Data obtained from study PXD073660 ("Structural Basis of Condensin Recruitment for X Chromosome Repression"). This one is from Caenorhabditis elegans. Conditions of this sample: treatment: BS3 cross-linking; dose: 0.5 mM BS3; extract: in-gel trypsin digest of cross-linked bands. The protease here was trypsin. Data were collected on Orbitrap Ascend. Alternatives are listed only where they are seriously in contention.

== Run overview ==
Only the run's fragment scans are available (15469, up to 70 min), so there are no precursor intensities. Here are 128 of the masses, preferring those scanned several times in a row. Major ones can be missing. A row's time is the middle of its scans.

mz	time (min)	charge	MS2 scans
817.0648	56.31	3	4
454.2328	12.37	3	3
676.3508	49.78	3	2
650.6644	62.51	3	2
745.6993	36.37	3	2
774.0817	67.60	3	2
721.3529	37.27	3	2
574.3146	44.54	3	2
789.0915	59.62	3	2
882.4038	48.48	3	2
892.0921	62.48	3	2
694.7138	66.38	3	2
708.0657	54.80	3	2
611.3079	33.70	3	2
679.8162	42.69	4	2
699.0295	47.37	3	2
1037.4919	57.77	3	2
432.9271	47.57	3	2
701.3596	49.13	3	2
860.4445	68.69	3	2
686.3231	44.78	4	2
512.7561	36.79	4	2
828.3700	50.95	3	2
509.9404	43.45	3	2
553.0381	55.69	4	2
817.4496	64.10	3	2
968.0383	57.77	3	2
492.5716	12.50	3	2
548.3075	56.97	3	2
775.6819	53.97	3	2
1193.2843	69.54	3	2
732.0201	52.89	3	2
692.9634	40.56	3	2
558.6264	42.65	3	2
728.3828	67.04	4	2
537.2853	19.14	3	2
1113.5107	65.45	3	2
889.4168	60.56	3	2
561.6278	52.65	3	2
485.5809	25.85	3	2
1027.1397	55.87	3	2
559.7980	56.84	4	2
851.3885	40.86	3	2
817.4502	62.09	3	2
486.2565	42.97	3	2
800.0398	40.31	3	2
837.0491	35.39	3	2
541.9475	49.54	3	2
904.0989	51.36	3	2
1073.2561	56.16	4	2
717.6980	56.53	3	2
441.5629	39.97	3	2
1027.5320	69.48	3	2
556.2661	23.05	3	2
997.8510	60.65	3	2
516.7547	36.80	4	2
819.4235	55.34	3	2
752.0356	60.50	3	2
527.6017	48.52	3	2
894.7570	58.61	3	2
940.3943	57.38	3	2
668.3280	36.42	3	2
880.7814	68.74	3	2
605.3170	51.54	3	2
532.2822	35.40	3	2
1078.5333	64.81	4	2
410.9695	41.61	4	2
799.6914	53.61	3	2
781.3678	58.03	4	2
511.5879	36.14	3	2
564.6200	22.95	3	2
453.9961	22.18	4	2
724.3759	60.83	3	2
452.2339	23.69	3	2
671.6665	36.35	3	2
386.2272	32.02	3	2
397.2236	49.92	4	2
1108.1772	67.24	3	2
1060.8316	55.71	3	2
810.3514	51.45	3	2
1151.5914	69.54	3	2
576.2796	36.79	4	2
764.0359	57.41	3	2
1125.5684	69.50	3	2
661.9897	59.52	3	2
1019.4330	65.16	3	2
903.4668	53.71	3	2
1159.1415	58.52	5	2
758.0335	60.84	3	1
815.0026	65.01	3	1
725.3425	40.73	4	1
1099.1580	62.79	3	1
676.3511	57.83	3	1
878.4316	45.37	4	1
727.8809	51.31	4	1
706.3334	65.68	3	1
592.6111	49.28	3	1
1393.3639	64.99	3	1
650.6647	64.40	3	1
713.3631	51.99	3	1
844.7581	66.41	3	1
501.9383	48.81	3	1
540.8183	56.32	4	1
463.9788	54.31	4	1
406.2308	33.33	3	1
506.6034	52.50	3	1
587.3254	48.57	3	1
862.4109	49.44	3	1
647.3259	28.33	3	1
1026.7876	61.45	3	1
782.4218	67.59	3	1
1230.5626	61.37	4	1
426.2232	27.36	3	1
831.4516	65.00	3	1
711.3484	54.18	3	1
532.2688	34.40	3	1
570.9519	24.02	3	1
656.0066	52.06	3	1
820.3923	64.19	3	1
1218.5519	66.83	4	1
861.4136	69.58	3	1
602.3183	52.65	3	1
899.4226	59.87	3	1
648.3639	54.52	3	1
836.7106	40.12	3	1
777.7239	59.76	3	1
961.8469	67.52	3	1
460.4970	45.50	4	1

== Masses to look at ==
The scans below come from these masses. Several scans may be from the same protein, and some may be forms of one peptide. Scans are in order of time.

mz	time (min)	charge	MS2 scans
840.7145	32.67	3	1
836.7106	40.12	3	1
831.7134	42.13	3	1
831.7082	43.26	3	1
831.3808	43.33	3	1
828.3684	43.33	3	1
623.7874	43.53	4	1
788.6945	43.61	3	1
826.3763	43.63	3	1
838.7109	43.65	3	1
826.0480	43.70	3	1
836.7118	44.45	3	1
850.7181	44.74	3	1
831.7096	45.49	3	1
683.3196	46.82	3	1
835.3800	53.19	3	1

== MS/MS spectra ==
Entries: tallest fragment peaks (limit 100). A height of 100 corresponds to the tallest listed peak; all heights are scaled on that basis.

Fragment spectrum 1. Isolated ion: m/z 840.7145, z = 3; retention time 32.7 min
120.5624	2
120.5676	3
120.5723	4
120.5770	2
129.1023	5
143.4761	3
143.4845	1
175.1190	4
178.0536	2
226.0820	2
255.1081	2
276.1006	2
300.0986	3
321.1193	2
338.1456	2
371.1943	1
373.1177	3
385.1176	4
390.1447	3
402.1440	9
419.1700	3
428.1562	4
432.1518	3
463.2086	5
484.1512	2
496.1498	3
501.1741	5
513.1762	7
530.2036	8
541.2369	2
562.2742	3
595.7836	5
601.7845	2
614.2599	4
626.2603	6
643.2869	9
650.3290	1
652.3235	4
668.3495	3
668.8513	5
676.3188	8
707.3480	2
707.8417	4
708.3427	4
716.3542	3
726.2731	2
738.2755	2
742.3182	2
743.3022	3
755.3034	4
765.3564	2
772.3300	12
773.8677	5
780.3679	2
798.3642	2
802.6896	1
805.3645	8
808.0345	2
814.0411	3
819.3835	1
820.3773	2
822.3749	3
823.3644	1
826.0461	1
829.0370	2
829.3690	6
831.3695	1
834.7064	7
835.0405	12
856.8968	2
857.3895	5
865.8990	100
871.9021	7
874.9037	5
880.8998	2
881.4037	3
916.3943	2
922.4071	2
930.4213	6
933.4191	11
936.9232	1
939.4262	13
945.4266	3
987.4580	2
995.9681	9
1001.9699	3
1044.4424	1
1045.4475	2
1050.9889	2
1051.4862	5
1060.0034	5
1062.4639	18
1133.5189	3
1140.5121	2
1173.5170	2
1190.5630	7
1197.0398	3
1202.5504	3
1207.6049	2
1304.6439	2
Peak identities: none
Top hit: unknown

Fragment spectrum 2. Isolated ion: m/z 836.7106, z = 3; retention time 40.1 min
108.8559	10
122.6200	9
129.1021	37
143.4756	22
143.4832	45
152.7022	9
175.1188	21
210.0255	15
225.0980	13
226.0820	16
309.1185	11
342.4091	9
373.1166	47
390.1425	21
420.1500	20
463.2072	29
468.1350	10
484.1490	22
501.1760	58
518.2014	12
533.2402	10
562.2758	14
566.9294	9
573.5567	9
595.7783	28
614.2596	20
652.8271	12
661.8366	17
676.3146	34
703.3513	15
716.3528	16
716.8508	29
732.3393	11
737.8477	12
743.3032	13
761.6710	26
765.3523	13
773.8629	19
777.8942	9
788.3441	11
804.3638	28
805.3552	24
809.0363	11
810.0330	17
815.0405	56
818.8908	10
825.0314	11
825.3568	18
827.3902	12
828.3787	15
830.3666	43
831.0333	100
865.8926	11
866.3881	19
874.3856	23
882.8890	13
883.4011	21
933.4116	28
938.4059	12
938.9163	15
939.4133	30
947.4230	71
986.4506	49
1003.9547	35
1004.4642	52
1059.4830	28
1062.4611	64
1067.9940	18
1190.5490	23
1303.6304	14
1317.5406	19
Peak identities: 175.1188 y1+, 225.0980 b2-H2O+, 226.0820 b2-NH3+, 463.2072 y3+, 562.2758 y4+, 595.7783 y9++, 676.3146 y5+, 716.3528 y11++, 765.3523 y12-NH3++, 773.8629 y12++, 788.3441 b12++, 805.3552 y6+, 831.0333 precursor-NH3+++, 874.3856 y13-NH3++, 882.8890 y13++, 933.4116 y7+, 938.4059 y14-H2O++, 938.9163 y14-NH3++, 939.4133 y14-NH3++ isotope, 947.4230 y14++, 1003.9547 y15++, 1004.4642 y15++ isotope, 1059.4830 y16-NH3++, 1062.4611 y8+, 1067.9940 y16++, 1190.5490 y9+, 1303.6304 y10+
Top hit: QNMQLEW[Dioxidation]DQLKEQENVC[Carbamidomethyl]QR
Posterior probability: 90%
From: Chromosome condensation protein dpy-27 (dpy-27, P48996)

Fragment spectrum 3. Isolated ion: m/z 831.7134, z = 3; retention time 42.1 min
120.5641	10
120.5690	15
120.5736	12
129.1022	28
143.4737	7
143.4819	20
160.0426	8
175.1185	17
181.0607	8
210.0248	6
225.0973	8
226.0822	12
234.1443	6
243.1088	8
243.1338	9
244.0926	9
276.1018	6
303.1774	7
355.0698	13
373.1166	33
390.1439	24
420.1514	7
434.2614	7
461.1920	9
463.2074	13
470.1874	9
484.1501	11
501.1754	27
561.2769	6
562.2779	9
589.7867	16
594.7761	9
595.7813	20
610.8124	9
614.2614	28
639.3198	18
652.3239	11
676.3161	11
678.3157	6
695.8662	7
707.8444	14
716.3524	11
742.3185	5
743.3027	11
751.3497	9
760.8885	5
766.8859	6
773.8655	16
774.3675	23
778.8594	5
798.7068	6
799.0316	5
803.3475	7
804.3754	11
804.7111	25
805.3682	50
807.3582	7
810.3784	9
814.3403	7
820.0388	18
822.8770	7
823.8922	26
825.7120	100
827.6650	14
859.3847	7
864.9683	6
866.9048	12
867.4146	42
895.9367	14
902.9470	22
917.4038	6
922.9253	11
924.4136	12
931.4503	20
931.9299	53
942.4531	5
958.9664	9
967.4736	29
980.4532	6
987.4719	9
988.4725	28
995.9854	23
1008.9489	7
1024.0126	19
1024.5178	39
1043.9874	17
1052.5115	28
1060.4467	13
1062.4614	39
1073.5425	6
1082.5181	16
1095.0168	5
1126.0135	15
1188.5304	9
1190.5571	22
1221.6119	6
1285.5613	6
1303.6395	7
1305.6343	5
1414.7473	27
Peak identities: 175.1185 y1+, 225.0973 b2-H2O+, 226.0822 b2-NH3+, 243.1088 b2+, 303.1774 y2+, 373.1166 b3-NH3+, 390.1439 b3+, 463.2074 y3+, 501.1754 b4-NH3+, 562.2779 y4+, 595.7813 y9++, 614.2614 b5-NH3+, 652.3239 y10++, 676.3161 y5+, 707.8444 y11-NH3++, 716.3524 y11++, 742.3185 b6-H2O+, 743.3027 b6-NH3+, 773.8655 y12++, 774.3675 y12++ isotope, 805.3682 y6+, 825.7120 precursor-NH3+++, 866.9048 y13++, 1062.4614 y8+, 1190.5571 y9+, 1285.5613 b10-NH3+, 1303.6395 y10+
Top hit: QNM[Oxidation]QLEWDQLKEQENVC[Carbamidomethyl]QR isolated at M+1
Posterior probability: 85%
From: Chromosome condensation protein dpy-27 (dpy-27, P48996)

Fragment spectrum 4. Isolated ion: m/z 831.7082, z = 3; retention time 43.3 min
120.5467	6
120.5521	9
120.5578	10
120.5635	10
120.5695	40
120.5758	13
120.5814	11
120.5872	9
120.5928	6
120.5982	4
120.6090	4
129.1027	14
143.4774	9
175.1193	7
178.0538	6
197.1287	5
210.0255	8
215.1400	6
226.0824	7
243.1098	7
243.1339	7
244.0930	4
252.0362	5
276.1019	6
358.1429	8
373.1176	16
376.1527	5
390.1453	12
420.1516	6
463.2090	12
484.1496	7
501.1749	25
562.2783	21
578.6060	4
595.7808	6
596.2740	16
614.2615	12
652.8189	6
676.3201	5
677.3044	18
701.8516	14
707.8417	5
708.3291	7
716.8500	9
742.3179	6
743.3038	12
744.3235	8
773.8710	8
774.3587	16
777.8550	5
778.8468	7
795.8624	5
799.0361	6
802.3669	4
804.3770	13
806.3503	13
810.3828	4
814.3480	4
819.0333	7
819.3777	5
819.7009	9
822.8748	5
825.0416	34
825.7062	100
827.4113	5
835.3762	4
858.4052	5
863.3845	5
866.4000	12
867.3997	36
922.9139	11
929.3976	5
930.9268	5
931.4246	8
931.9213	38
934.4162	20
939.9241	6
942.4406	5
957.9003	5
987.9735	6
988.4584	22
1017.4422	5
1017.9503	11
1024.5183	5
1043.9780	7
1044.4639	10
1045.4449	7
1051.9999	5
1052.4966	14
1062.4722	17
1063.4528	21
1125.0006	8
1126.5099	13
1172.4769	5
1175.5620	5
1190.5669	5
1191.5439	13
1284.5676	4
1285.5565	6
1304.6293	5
Against scan 2, this peptide measures about 15.01 Da lighter. The peaks in common include scan 2's y1+, y3+ and y4+.
Peak identities: 175.1193 y1+, 215.1400 internal LE-CO, 226.0824 b2-NH3+, 243.1098 b2+, 243.1339 internal LE, 244.0930 internal DQ, 276.1019 internal M[Oxidation]Q, 373.1176 b3-NH3+, 390.1453 b3+, 463.2090 y3+, 501.1749 b4-NH3+, 562.2783 y4+, 596.2740 y9++, 614.2615 b5-NH3+, 652.8189 y10++, 677.3044 y5+, 707.8417 y11-H2O++, 708.3291 y11-NH3++, 716.8500 y11++, 742.3179 b6-H2O+, 743.3038 b6-NH3+, 774.3587 y12++, 806.3503 y6+, 810.3828 precursor-CH4SO+++, 825.7062 precursor-H2O+++, 858.4052 y13-H2O++, 867.3997 y13++, 922.9139 y14-H2O++, 931.9213 y14++, 934.4162 y7+, 988.4584 y15++, 1043.9780 y16-NH3++, 1045.4449 y8-H2O+, 1052.4966 y16++, 1063.4528 y8+, 1172.4769 b9-NH3+, 1191.5439 y9+, 1284.5676 b10-H2O+, 1285.5565 b10-NH3+, 1304.6293 y10+
Top hit: QNM[Oxidation]QLEWDQLKEQEN[Deamidated]VC[Carbamidomethyl]QR
Posterior probability: 98%
From: Chromosome condensation protein dpy-27 (dpy-27, P48996)

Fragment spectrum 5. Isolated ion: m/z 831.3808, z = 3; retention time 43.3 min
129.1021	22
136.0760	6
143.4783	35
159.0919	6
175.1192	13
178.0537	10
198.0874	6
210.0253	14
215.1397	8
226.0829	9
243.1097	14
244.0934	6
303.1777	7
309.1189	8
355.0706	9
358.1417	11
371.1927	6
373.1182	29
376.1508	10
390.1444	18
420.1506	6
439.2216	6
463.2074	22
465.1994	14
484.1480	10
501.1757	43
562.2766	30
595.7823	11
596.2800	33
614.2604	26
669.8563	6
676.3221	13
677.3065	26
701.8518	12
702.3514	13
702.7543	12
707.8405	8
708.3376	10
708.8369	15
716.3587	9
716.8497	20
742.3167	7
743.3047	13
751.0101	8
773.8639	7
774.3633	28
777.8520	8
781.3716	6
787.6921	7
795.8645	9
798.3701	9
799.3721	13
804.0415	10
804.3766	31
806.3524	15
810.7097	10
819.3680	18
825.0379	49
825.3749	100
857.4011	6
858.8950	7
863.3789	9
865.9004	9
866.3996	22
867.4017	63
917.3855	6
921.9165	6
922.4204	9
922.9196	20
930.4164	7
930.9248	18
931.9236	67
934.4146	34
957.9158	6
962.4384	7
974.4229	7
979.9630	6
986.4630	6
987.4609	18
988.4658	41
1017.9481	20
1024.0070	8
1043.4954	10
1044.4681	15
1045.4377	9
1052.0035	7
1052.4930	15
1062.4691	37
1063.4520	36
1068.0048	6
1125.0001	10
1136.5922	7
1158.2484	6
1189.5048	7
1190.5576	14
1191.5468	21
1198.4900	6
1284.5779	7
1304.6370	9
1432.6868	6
Compared with scan 4, this peptide measures about 0.98 Da lighter. Shared peaks include scan 4's b2+, b3+, y1+, y3+ and y4+. Shifted by that mass, divided by the ion's charge: that scan's y5+ to 676.3221, y8+ to 1062.4691, y9+ to 1190.5576, y9++ to 595.7823, y11++ to 716.3587.
Peak identities: 159.0919 immonium W, 175.1192 y1+, 226.0829 b2-NH3+, 243.1097 b2+, 303.1777 y2+, 371.1927 internal QLE, 373.1182 b3-NH3+, 390.1444 b3+, 463.2074 y3+, 501.1757 b4-NH3+, 562.2766 y4+, 595.7823 y9++, 614.2604 b5-NH3+, 676.3221 y5+, 707.8405 y11-NH3++, 708.3376 y11-NH3++ isotope, 708.8369 y11-NH3++ 2nd isotope, 716.3587 y11++, 742.3167 b6-H2O+, 743.3047 b6-NH3+, 773.8639 y12++, 825.3749 precursor-H2O+++, 922.4204 y14-H2O++, 922.9196 y14-NH3++, 1043.4954 y16-NH3++, 1044.4681 y8-H2O+, 1045.4377 y8-NH3+, 1052.0035 y16++, 1062.4691 y8+, 1189.5048 b9+, 1190.5576 y9+, 1284.5779 b10-H2O+
Top hit: QNM[Oxidation]QLEWDQLKEQENVC[Carbamidomethyl]QR
Posterior probability: 98%
From: Chromosome condensation protein dpy-27 (dpy-27, P48996)

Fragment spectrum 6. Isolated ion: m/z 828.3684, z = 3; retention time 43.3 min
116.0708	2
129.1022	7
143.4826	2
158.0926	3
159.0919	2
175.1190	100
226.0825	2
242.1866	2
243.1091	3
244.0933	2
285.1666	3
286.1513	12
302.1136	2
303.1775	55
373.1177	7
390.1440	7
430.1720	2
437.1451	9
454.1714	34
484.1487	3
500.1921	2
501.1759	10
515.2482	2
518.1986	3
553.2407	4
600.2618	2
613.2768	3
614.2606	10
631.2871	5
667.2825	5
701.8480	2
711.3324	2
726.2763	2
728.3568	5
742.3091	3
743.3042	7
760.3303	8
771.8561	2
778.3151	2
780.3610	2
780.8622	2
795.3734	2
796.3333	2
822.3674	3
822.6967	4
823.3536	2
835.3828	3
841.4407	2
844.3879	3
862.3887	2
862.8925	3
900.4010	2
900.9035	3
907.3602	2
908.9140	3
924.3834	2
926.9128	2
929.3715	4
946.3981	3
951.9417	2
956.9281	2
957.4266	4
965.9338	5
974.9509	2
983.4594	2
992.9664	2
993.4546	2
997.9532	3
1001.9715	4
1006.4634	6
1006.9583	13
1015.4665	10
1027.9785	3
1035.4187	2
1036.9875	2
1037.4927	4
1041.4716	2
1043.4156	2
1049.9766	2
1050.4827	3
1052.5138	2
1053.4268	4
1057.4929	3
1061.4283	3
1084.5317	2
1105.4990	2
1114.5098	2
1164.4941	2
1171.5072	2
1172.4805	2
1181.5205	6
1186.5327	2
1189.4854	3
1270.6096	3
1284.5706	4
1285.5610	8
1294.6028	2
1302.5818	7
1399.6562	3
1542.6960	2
Against scan 5, the neutral mass is about 9.04 Da lighter. Recurring here: scan 5's b2+, b3+, b9+, y1+ and y2+. Shifted by that mass: scan 5's y3+ to 454.1714, y4+ to 553.2407, y5+ to 667.2825, y8+ to 1053.4268, y9+ to 1181.5205.
Peak identities: 158.0926 y1-NH3+, 159.0919 immonium W, 175.1190 y1+, 226.0825 b2-NH3+, 242.1866 internal LK, 243.1091 b2+, 244.0933 internal DQ, 285.1666 y2-H2O+, 286.1513 y2-NH3+, 302.1136 internal WD, 303.1775 y2+, 373.1177 b3-NH3+, 390.1440 b3+, 430.1720 internal WDQ, 437.1451 y3-NH3+, 454.1714 y3+, 500.1921 b4-H2O+, 501.1759 b4-NH3+, 515.2482 internal KEQE, 518.1986 b4+, 553.2407 y4+, 613.2768 b5-H2O+, 614.2606 b5-NH3+, 631.2871 b5+, 667.2825 y5+, 743.3042 b6-NH3+, 760.3303 b6+, 778.3151 y6-H2O+, 780.3610 b12++, 780.8622 b12++ isotope, 822.3674 precursor-H2O+++, 822.6967 precursor-NH3+++, 835.3828 b13-H2O++, 844.3879 b13++, 862.3887 y13++, 862.8925 y13++ isotope, 900.4010 b14-NH3++, 900.9035 b14-NH3++ isotope, 907.3602 y7-NH3+, 908.9140 b14++, 924.3834 y7+, 926.9128 y14++, 956.9281 b15-H2O++, 957.4266 b15-NH3++, 965.9338 b15++, 983.4594 y15++, 1006.4634 b16-H2O++, 1006.9583 b16-NH3++, 1015.4665 b16++, 1035.4187 y8-H2O+, 1043.4156 b8-H2O+, 1053.4268 y8+, 1061.4283 b8+, 1164.4941 y9-NH3+, 1181.5205 y9+, 1189.4854 b9+, 1284.5706 b10-H2O+, 1285.5610 b10-NH3+, 1294.6028 y10+, 1302.5818 b10+, 1542.6960 b12-NH3+
Top hit: QNM[Oxidation]QLEWDQLKEQENVC[Trioxidation]QR
Posterior probability: 90%
From: Chromosome condensation protein dpy-27 (dpy-27, P48996)

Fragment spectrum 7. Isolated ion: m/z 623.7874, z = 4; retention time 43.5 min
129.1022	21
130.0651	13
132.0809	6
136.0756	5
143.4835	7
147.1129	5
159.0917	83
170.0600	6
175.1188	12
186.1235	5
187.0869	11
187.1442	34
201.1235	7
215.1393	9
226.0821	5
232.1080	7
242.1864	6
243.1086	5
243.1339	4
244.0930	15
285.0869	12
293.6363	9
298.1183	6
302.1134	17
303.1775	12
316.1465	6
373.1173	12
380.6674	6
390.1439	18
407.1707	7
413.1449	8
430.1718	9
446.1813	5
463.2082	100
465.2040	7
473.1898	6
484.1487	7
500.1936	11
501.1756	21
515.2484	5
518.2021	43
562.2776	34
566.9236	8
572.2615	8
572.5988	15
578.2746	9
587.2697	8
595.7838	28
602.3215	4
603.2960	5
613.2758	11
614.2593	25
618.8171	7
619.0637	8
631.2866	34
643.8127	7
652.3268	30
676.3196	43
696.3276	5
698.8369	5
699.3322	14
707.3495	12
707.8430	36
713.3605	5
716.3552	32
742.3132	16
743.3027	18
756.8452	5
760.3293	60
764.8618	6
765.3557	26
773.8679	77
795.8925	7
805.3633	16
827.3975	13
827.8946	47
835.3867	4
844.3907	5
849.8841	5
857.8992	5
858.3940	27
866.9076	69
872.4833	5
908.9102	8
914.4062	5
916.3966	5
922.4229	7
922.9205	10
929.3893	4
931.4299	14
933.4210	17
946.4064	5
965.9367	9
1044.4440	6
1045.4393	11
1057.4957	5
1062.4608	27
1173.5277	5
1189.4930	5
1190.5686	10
The same neutral mass as scan 5, at another charge and at about the same time. The peaks in common include that scan's y3+, y4+, y5+, y8+, y9+, y9++, y11++ and y12++.
Peak identities: 159.0917 immonium W, 175.1188 y1+, 215.1393 internal LE-CO, 226.0821 b2-NH3+, 232.1080 y3++, 242.1864 internal LK, 243.1086 b2+, 243.1339 internal LE, 244.0930 internal DQ, 302.1134 internal WD, 303.1775 y2+, 373.1173 b3-NH3+, 390.1439 b3+, 430.1718 internal WDQ, 446.1813 y3-NH3+, 463.2082 y3+, 500.1936 b4-H2O+, 501.1756 b4-NH3+, 515.2484 internal KEQE, 518.2021 b4+, 562.2776 y4+, 578.2746 y13+++, 587.2697 y9-NH3++, 595.7838 y9++, 603.2960 a5+, 613.2758 b5-H2O+, 614.2593 b5-NH3+, 631.2866 b5+, 643.8127 y10-NH3++, 652.3268 y10++, 676.3196 y5+, 696.3276 b6-CH4SO+, 707.3495 y11-H2O++, 707.8430 y11-NH3++, 716.3552 y11++, 742.3132 b6-H2O+, 743.3027 b6-NH3+, 760.3293 b6+, 764.8618 y12-H2O++, 765.3557 y12-NH3++, 773.8679 y12++, 805.3633 y6+, 835.3867 b13-H2O++, 844.3907 b13++, 857.8992 y13-H2O++, 858.3940 y13-NH3++, 866.9076 y13++, 908.9102 b14++, 916.3966 y7-NH3+, 922.4229 y14-H2O++, 922.9205 y14-NH3++, 929.3893 b7-NH3+, 931.4299 y14++, 933.4210 y7+, 946.4064 b7+, 965.9367 b15++, 1044.4440 y8-H2O+, 1045.4393 y8-NH3+, 1062.4608 y8+, 1173.5277 y9-NH3+, 1189.4930 b9+, 1190.5686 y9+
Top hit: QNM[Oxidation]QLEWDQLKEQENVC[Carbamidomethyl]QR
Posterior probability: 99%
From: Chromosome condensation protein dpy-27 (dpy-27, P48996)

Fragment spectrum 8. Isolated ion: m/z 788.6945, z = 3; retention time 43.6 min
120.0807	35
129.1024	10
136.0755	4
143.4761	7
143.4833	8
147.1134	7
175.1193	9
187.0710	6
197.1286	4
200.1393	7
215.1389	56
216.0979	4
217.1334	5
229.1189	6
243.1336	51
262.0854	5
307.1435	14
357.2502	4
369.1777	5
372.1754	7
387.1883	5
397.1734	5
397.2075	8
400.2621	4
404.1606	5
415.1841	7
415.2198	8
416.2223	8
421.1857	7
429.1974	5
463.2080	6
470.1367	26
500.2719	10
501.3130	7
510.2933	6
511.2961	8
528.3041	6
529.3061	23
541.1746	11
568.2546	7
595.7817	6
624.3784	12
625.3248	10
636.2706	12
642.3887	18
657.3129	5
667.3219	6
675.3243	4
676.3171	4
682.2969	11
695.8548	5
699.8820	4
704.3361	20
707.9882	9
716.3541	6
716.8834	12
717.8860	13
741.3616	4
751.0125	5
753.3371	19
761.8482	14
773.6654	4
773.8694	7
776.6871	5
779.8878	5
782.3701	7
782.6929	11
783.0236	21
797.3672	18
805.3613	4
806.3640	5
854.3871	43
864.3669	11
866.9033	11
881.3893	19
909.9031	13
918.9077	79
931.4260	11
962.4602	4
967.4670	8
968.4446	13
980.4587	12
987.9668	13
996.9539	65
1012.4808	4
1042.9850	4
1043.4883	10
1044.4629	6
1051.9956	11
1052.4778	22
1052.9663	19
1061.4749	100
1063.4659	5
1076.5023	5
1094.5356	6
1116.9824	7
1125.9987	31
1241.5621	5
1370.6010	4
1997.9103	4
Against scan 7, this peptide measures about 128.06 Da lighter. Recurring here: that scan's y3+, y5+, y6+, y9++, y11++, y12++, y13++ and y14++. Shifted by that mass: scan 7's b3+ to 262.0854 (b2+ here).
Peak identities: 175.1193 y1+, 262.0854 b2+, 463.2080 y3+, 595.7817 y9++, 676.3171 y5+, 716.3541 y11++, 773.8694 y12++, 782.6929 precursor-H2O+++, 783.0236 precursor-NH3+++, 805.3613 y6+, 866.9033 y13++, 931.4260 y14++, 987.9668 y15++, 1042.9850 y16-H2O++, 1043.4883 y16-NH3++, 1044.4629 y8-H2O+, 1051.9956 y16++, 1997.9103 b16-CH4SO+
Top hit: NM[Oxidation]QLEWDQLKEQENVC[Carbamidomethyl]QR
Posterior probability: 90%
From: Chromosome condensation protein dpy-27 (dpy-27, P48996)

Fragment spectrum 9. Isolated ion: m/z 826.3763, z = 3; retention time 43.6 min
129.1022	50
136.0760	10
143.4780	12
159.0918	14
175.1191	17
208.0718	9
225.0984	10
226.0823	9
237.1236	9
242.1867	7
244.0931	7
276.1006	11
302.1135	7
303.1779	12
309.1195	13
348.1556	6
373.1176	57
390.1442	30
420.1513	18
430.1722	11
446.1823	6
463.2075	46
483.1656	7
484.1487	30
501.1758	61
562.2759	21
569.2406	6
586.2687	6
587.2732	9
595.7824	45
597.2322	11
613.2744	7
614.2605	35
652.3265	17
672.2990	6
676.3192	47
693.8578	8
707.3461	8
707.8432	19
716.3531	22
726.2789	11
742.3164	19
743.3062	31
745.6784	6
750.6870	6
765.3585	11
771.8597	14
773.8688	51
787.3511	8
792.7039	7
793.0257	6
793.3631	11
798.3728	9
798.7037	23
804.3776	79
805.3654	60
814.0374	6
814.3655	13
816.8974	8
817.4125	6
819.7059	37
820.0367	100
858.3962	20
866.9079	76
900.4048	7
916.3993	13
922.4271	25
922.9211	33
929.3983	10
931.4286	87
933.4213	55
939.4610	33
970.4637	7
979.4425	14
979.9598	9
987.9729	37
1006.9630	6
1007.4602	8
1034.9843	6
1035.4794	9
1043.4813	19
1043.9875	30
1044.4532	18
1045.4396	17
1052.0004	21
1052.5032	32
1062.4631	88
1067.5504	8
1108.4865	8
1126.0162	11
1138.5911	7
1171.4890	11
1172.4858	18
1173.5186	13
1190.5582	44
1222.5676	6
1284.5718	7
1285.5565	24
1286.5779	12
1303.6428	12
Relative to scan 4, this peptide measures about 16.00 Da lighter. Recurring here: that scan's y1+, y3+ and y4+.
Peak identities: 159.0918 immonium W, 175.1191 y1+, 226.0823 b2-H2O+, 242.1867 internal LK, 244.0931 b2+, 302.1135 internal WD, 303.1779 y2+, 430.1722 internal WDQ, 446.1823 y3-NH3+, 463.2075 y3+, 562.2759 y4+, 587.2732 y9-NH3++, 595.7824 y9++, 652.3265 y10++, 676.3192 y5+, 707.3461 y11-H2O++, 707.8432 y11-NH3++, 716.3531 y11++, 765.3585 y12-NH3++, 773.8688 y12++, 787.3511 y6-H2O+, 805.3654 y6+, 858.3962 y13-NH3++, 866.9079 y13++, 916.3993 y7-NH3+, 922.4271 y14-H2O++, 922.9211 y14-NH3++, 931.4286 y14++, 933.4213 y7+, 987.9729 y15++, 1043.4813 y16-NH3++, 1043.9875 y16-NH3++ isotope, 1044.4532 y8-H2O+, 1045.4396 y8-NH3+, 1052.0004 y16++, 1052.5032 y16++ isotope, 1062.4631 y8+, 1190.5582 y9+, 1303.6428 y10+
Top hit: Q[Deamidated]NMQLEWDQLKEQENVC[Carbamidomethyl]QR
Posterior probability: 50%
Other possibilities: QN[Deamidated]MQLEWDQLKEQENVC[Carbamidomethyl]QR (prob. 35%); QNMQ[Deamidated]LEWDQLKEQENVC[Carbamidomethyl]QR (prob. 5%)
Too few site-determining ions to place the modification firmly.
From: Chromosome condensation protein dpy-27 (dpy-27, P48996)

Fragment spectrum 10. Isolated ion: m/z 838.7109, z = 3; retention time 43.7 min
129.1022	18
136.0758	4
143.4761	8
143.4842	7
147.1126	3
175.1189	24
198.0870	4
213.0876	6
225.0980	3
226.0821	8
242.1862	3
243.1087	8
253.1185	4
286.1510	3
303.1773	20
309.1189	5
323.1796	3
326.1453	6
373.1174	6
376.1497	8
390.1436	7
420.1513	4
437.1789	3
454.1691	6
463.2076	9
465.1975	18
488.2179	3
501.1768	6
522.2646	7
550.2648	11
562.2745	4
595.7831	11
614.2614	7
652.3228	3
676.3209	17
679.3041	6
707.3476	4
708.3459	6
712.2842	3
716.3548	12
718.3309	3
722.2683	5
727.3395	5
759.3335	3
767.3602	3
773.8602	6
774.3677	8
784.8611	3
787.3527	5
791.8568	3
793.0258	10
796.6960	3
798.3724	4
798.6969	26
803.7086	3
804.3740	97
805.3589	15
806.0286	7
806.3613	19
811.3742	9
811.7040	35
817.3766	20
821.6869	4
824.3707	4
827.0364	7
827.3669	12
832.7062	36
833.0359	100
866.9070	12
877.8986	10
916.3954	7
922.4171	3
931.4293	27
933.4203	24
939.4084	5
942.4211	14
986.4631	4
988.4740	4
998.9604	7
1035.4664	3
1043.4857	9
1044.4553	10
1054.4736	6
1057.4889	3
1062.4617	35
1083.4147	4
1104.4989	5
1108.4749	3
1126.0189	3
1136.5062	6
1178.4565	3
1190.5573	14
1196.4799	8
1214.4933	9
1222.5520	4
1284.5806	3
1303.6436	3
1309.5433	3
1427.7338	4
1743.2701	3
Against scan 5, the neutral mass is about 21.99 Da heavier. The peaks in common include scan 5's y3+, y4+, y5+, y8+, y9+, y9++, y11++ and y12++.
Peak identities: 175.1189 y1+, 225.0980 b2-H2O+, 226.0821 b2-NH3+, 242.1862 internal LK, 243.1087 b2+, 286.1510 y2-NH3+, 303.1773 y2+, 326.1453 b3-CH4SO+, 373.1174 b3-NH3+, 390.1436 b3+, 463.2076 y3+, 501.1768 b4-NH3+, 562.2745 y4+, 595.7831 y9++, 614.2614 b5-NH3+, 652.3228 y10++, 676.3209 y5+, 707.3476 y11-H2O++, 716.3548 y11++, 773.8602 y12++, 774.3677 y12++ isotope, 787.3527 y6-H2O+, 805.3589 y6+, 817.3766 precursor-CH4SO+++, 832.7062 precursor-H2O+++, 833.0359 precursor-NH3+++, 866.9070 y13++, 916.3954 y7-NH3+, 933.4203 y7+, 942.4211 y14++, 998.9604 y15++, 1044.4553 y8-H2O+, 1054.4736 y16-NH3++, 1062.4617 y8+, 1083.4147 b8+, 1136.5062 y17++, 1190.5573 y9+, 1303.6436 y10+
Top hit: QNM[Oxidation]QLEWDQLKEQENVC[Carbamidomethyl]QR with a sodium ion in place of a proton (+21.982 Da); the site is not settled
Posterior probability: 90%
From: Chromosome condensation protein dpy-27 (dpy-27, P48996)

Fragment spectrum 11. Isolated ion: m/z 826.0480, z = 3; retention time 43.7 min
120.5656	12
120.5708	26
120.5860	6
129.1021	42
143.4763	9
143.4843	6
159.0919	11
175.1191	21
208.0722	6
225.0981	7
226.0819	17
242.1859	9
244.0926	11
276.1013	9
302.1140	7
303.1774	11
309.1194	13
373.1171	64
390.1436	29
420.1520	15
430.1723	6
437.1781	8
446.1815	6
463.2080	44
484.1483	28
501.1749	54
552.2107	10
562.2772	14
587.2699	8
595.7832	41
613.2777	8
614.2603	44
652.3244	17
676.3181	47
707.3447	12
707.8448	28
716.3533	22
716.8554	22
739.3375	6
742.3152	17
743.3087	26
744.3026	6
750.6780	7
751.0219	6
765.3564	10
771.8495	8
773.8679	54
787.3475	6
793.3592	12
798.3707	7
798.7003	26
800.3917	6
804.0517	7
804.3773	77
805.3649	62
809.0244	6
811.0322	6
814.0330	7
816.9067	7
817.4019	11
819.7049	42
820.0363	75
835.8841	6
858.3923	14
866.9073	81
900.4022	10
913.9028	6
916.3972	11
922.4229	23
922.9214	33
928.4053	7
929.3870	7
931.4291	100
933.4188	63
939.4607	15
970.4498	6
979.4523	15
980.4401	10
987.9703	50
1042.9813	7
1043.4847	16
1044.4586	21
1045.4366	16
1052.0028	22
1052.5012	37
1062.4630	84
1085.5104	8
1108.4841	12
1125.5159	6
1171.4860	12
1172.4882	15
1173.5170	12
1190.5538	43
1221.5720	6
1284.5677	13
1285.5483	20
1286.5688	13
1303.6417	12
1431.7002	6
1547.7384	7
Against scan 7, the neutral mass is about 16.00 Da lighter. The peaks in common include scan 7's y8+, y9+, y9++, y10++, y11++, y12++, y13++ and y14++.
Peak identities: 159.0919 immonium W, 175.1191 y1+, 225.0981 b2-H2O+, 226.0819 b2-NH3+, 242.1859 internal LK, 244.0926 internal DQ, 302.1140 internal WD, 303.1774 y2+, 430.1723 internal WDQ, 446.1815 y3-NH3+, 463.2080 y3+, 562.2772 y4+, 587.2699 y9-NH3++, 595.7832 y9++, 652.3244 y10++, 676.3181 y5+, 707.3447 y11-H2O++, 707.8448 b11++, 716.3533 y11++, 716.8554 y11++ isotope, 765.3564 y12-NH3++, 773.8679 y12++, 787.3475 y6-H2O+, 805.3649 y6+, 858.3923 y13-NH3++, 866.9073 y13++, 916.3972 y7-NH3+, 922.4229 y14-H2O++, 922.9214 y14-NH3++, 931.4291 y14++, 933.4188 y7+, 979.4523 y15-NH3++, 987.9703 y15++, 1043.4847 y16-NH3++, 1044.4586 y8-H2O+, 1045.4366 b8+, 1052.0028 y16++, 1052.5012 y16++ isotope, 1062.4630 y8+, 1190.5538 y9+, 1303.6417 y10+, 1431.7002 y11+
Top hit: QNMQLEWDQLKEQENVC[Carbamidomethyl]QR
Posterior probability: 99%
From: Chromosome condensation protein dpy-27 (dpy-27, P48996)

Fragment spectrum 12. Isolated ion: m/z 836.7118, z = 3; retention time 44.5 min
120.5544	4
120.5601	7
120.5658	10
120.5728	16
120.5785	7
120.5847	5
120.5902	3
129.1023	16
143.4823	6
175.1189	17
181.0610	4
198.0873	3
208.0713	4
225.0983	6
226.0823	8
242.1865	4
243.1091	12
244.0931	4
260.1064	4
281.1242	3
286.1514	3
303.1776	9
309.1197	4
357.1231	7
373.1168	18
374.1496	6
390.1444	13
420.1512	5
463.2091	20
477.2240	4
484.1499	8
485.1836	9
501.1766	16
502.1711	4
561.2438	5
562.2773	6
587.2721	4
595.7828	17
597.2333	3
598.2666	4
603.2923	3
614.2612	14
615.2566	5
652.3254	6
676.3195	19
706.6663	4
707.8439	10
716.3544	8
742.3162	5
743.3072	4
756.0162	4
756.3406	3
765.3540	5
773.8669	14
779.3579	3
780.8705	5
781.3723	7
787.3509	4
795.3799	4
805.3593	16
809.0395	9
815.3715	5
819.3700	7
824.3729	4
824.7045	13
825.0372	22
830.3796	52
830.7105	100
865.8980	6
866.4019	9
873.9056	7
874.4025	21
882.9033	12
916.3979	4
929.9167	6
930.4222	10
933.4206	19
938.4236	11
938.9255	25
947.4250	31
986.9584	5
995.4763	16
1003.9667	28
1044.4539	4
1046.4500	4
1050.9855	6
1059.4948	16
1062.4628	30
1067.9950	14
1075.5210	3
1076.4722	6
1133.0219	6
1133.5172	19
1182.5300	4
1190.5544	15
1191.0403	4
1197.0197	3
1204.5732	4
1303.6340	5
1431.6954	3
Same precursor as scan 2, but 4 min later. Shared peaks include scan 2's y9++, y10+, y11++, y12++, y13++, y14++, y15++ and y16++.
Peak identities: 175.1189 y1+, 225.0983 b2-H2O+, 226.0823 b2-NH3+, 242.1865 internal LK, 243.1091 b2+, 244.0931 internal DQ, 260.1064 internal MQ, 286.1514 y2-NH3+, 303.1776 y2+, 357.1231 b3-NH3+, 374.1496 b3+, 463.2091 y3+, 485.1836 b4-NH3+, 562.2773 y4+, 587.2721 y9-NH3++, 595.7828 y9++, 598.2666 b5-NH3+, 652.3254 y10++, 676.3195 y5+, 707.8439 y11-NH3++, 716.3544 y11++, 756.0162 y17+++, 765.3540 y12-NH3++, 773.8669 y12++, 779.3579 b12-H2O++, 787.3509 y6-H2O+, 805.3593 y6+, 830.7105 precursor-H2O+++, 882.9033 y13++, 916.3979 y7-NH3+, 933.4206 y7+, 938.4236 y14-H2O++, 938.9255 y14-H2O++ isotope, 947.4250 y14++, 1003.9667 y15++, 1044.4539 y8-H2O+, 1062.4628 y8+, 1067.9950 y16++, 1133.5172 y17++, 1190.5544 y9+, 1303.6340 y10+, 1431.6954 y11+
Top hit: QNMQLEW[Dioxidation]DQLKEQENVC[Carbamidomethyl]QR
Posterior probability: 90%
From: Chromosome condensation protein dpy-27 (dpy-27, P48996)

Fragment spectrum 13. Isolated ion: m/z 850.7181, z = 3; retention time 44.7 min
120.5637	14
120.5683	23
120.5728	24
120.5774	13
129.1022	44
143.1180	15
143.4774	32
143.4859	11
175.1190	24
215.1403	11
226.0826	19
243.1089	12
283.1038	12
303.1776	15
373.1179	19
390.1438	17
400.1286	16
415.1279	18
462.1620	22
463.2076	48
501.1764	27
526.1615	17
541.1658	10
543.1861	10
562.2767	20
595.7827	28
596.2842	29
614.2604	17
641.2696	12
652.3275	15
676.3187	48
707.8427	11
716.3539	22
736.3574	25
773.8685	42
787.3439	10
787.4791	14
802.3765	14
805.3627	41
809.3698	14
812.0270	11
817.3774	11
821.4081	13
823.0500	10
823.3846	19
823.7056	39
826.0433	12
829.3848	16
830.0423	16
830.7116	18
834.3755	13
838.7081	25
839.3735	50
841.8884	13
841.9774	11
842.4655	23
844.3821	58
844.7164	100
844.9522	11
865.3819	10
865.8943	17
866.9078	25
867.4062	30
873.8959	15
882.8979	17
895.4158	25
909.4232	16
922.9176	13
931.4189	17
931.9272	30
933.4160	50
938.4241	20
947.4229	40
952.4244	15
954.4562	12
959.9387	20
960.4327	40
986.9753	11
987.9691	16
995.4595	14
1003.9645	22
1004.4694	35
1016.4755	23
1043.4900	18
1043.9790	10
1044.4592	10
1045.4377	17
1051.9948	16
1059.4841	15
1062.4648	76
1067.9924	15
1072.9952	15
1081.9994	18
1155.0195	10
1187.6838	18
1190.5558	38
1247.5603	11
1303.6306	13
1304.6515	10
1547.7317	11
Peak identities: none
Top hit: no peptide assigned

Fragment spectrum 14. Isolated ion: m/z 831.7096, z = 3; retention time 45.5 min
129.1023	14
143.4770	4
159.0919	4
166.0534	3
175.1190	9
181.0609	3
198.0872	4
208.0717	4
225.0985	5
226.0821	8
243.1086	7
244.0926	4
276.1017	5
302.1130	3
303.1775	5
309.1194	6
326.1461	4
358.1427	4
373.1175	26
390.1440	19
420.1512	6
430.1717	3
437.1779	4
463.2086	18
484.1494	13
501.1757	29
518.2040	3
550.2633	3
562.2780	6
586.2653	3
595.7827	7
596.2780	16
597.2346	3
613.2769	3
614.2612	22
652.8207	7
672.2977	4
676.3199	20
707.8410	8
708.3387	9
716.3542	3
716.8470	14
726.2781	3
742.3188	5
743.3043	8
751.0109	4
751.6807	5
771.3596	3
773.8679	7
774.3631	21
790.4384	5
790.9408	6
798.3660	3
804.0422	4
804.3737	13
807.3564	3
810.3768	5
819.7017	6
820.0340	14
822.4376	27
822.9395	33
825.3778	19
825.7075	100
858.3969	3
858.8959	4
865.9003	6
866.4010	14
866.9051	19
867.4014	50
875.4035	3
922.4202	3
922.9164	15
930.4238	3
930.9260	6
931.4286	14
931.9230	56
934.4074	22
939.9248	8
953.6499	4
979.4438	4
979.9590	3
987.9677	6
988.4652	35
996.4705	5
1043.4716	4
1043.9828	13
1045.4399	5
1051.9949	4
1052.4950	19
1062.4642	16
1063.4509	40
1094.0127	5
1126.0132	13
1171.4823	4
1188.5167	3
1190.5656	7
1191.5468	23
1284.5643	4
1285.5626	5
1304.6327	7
The same precursor as scan 4, but 2 min later. A modification may sit on another residue here, which would move the fragments between the two sites. The peaks in common include scan 4's y10+, y10++, y11++, y12++, y13++, y14++, y15++ and y16++.
Peak identities: 159.0919 immonium W, 175.1190 y1+, 225.0985 b2-H2O+, 226.0821 b2-NH3+, 243.1086 b2+, 244.0926 internal DQ, 276.1017 internal M[Oxidation]Q, 302.1130 internal WD, 303.1775 y2+, 326.1461 b3-CH4SO+, 373.1175 b3-NH3+, 390.1440 b3+, 430.1717 internal WDQ, 463.2086 y3+, 501.1757 b4-NH3+, 518.2040 b4+, 562.2780 y4+, 596.2780 y9++, 613.2769 b5-H2O+, 614.2612 b5-NH3+, 652.8207 y10++, 676.3199 y5+, 707.8410 y11-H2O++, 708.3387 y11-NH3++, 716.8470 y11++, 742.3188 b6-H2O+, 743.3043 b6-NH3+, 751.0109 y17+++, 771.3596 b12-H2O++, 774.3631 y12++, 810.3768 precursor-CH4SO+++, 825.7075 precursor-H2O+++, 858.3969 y13-H2O++, 858.8959 y13-NH3++, 867.4014 y13++, 922.9164 y14-H2O++, 931.9230 y14++, 934.4074 y7+, 979.9590 y15-NH3++, 988.4652 y15++, 1043.9828 y16-NH3++, 1045.4399 y8-H2O+, 1052.4950 y16++, 1063.4509 y8+, 1094.0127 y17-CH4SO++, 1126.0132 y17++, 1171.4823 b9-H2O+, 1191.5468 y9+, 1284.5643 b10-H2O+, 1285.5626 b10-NH3+, 1304.6327 y10+
Top hit: QNM[Oxidation]QLEWDQLKEQ[Deamidated]ENVC[Carbamidomethyl]QR
Posterior probability: 95%
From: Chromosome condensation protein dpy-27 (dpy-27, P48996)

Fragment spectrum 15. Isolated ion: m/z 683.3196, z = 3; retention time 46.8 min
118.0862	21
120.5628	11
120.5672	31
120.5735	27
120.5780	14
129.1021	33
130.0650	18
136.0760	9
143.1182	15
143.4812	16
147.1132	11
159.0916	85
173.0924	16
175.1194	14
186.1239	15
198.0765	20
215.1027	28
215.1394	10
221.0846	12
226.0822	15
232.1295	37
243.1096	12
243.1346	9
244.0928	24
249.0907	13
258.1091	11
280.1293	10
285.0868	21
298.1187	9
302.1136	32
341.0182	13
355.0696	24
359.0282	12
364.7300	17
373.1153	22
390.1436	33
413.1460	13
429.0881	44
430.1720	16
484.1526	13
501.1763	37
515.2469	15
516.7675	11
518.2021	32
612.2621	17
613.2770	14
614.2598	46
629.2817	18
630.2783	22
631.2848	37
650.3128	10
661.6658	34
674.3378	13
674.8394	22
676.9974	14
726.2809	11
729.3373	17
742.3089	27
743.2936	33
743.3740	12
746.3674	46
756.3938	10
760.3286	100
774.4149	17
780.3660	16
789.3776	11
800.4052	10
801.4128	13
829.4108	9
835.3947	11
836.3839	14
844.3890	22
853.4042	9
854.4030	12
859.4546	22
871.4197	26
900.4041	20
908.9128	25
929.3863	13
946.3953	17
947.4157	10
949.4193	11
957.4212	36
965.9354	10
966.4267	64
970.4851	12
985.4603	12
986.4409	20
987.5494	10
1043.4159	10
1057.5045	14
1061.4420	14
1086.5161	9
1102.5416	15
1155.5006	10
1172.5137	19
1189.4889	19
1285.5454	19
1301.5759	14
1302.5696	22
Relative to scan 7, the neutral mass is about 444.18 Da lighter. Shared peaks include that scan's b4+, b5+, b6+, b7+, b9+, b13++, b14++ and b15++. Moved by the same mass: that scan's y5+ to 232.1295 (y2+ here), y9+ to 746.3674 (y6+ here).
Peak identities: 118.0862 y1+, 159.0916 immonium W, 215.1027 y2-NH3+, 215.1394 internal LE-CO, 226.0822 b2-NH3+, 232.1295 y2+, 243.1096 b2+, 243.1346 internal LE, 244.0928 internal DQ, 258.1091 internal EQ, 302.1136 internal WD, 373.1153 b3-NH3+, 390.1436 b3+, 430.1720 internal WDQ, 501.1763 b4-NH3+, 515.2469 internal KEQE, 518.2021 b4+, 613.2770 b5-H2O+, 614.2598 b5-NH3+, 631.2848 b5+, 729.3373 y6-NH3+, 742.3089 b6-H2O+, 743.2936 b6-NH3+, 746.3674 y6+, 760.3286 b6+, 780.3660 b12++, 835.3947 b13-H2O++, 844.3890 b13++, 859.4546 y7+, 900.4041 b14-NH3++, 908.9128 b14++, 929.3863 b7-NH3+, 946.3953 b7+, 957.4212 b15-NH3++, 965.9354 b15++, 970.4851 y8-NH3+, 1043.4159 b8-H2O+, 1061.4420 b8+, 1102.5416 y9+, 1189.4889 b9+, 1285.5454 b10-NH3+, 1302.5696 b10+
Top hit: QNM[Oxidation]QLEWDQLKEQENV
Posterior probability: 99%
From: Chromosome condensation protein dpy-27 (dpy-27, P48996)

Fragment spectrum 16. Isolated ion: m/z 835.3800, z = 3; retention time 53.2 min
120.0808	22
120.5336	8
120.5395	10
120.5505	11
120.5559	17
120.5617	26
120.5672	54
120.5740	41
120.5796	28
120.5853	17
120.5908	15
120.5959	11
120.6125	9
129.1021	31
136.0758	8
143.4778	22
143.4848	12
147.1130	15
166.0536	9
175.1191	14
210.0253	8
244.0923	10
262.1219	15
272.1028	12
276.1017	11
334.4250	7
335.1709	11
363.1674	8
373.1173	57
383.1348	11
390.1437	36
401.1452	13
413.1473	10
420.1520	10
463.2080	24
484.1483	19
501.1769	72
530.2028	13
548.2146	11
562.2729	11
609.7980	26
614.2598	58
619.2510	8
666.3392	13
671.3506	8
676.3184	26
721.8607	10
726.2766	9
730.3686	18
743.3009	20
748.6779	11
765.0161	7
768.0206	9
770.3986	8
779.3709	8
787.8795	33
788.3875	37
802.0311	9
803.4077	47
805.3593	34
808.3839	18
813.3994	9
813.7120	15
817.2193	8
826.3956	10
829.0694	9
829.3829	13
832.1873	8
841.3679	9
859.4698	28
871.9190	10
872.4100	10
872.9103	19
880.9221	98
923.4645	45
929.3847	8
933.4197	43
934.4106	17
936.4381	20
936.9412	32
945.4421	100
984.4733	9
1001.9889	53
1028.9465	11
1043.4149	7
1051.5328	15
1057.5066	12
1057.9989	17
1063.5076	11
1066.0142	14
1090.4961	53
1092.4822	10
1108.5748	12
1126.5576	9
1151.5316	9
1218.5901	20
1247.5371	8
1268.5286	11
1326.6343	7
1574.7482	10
Compared with scan 11, this peptide measures about 28.00 Da heavier. Shared peaks include scan 11's y1+, y3+, y4+, y5+, y6+ and y7+.
Peak identities: 175.1191 y1+, 463.2080 y3+, 530.2028 b4+, 562.2729 y4+, 676.3184 y5+, 805.3593 y6+, 829.3829 precursor-H2O+++, 933.4197 y7+, 1092.4822 b17-H2O++
Top hit: [Formyl]-QNMQLEWDQLKEQENVC[Carbamidomethyl]QR
Posterior probability: 80%
From: Chromosome condensation protein dpy-27 (dpy-27, P48996), if the peptide is right

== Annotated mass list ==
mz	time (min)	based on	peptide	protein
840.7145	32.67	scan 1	unlabelled	-
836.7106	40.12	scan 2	QNMQLEW[Dioxidation]DQLKEQENVC[Carbamidomethyl]QR	dpy-27
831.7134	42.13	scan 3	QNM[Oxidation]QLEWDQLKEQENVC[Carbamidomethyl]QR isolated at M+1	dpy-27
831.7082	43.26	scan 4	QNM[Oxidation]QLEWDQLKEQEN[Deamidated]VC[Carbamidomethyl]QR	dpy-27
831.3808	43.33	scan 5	QNM[Oxidation]QLEWDQLKEQENVC[Carbamidomethyl]QR	dpy-27
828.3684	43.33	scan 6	QNM[Oxidation]QLEWDQLKEQENVC[Trioxidation]QR	dpy-27
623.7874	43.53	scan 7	QNM[Oxidation]QLEWDQLKEQENVC[Carbamidomethyl]QR	dpy-27
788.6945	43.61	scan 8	NM[Oxidation]QLEWDQLKEQENVC[Carbamidomethyl]QR	dpy-27
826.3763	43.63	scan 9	Q[Deamidated]NMQLEWDQLKEQENVC[Carbamidomethyl]QR (site uncertain)	dpy-27
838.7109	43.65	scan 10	QNM[Oxidation]QLEWDQLKEQENVC[Carbamidomethyl]QR plus a sodium ion in place of a proton (+21.982 Da), site not determined	dpy-27
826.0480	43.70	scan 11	QNMQLEWDQLKEQENVC[Carbamidomethyl]QR	dpy-27
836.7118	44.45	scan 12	QNMQLEW[Dioxidation]DQLKEQENVC[Carbamidomethyl]QR	dpy-27
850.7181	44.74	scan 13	unlabelled	-
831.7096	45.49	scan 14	QNM[Oxidation]QLEWDQLKEQ[Deamidated]ENVC[Carbamidomethyl]QR	dpy-27
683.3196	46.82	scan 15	QNM[Oxidation]QLEWDQLKEQENV	dpy-27
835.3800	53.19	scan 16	[Formyl]-QNMQLEWDQLKEQENVC[Carbamidomethyl]QR (uncertain)	dpy-27, if the peptide is right

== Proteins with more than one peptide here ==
- Scans 2, 3, 4, 5, 6, 7, 8, 9, 10, 11, 12, 14 and 15: 3 peptides of Chromosome condensation protein dpy-27 (dpy-27, P48996). These scans cover residues 449-467 of its 1469 residues. Scan 16 may belong here too.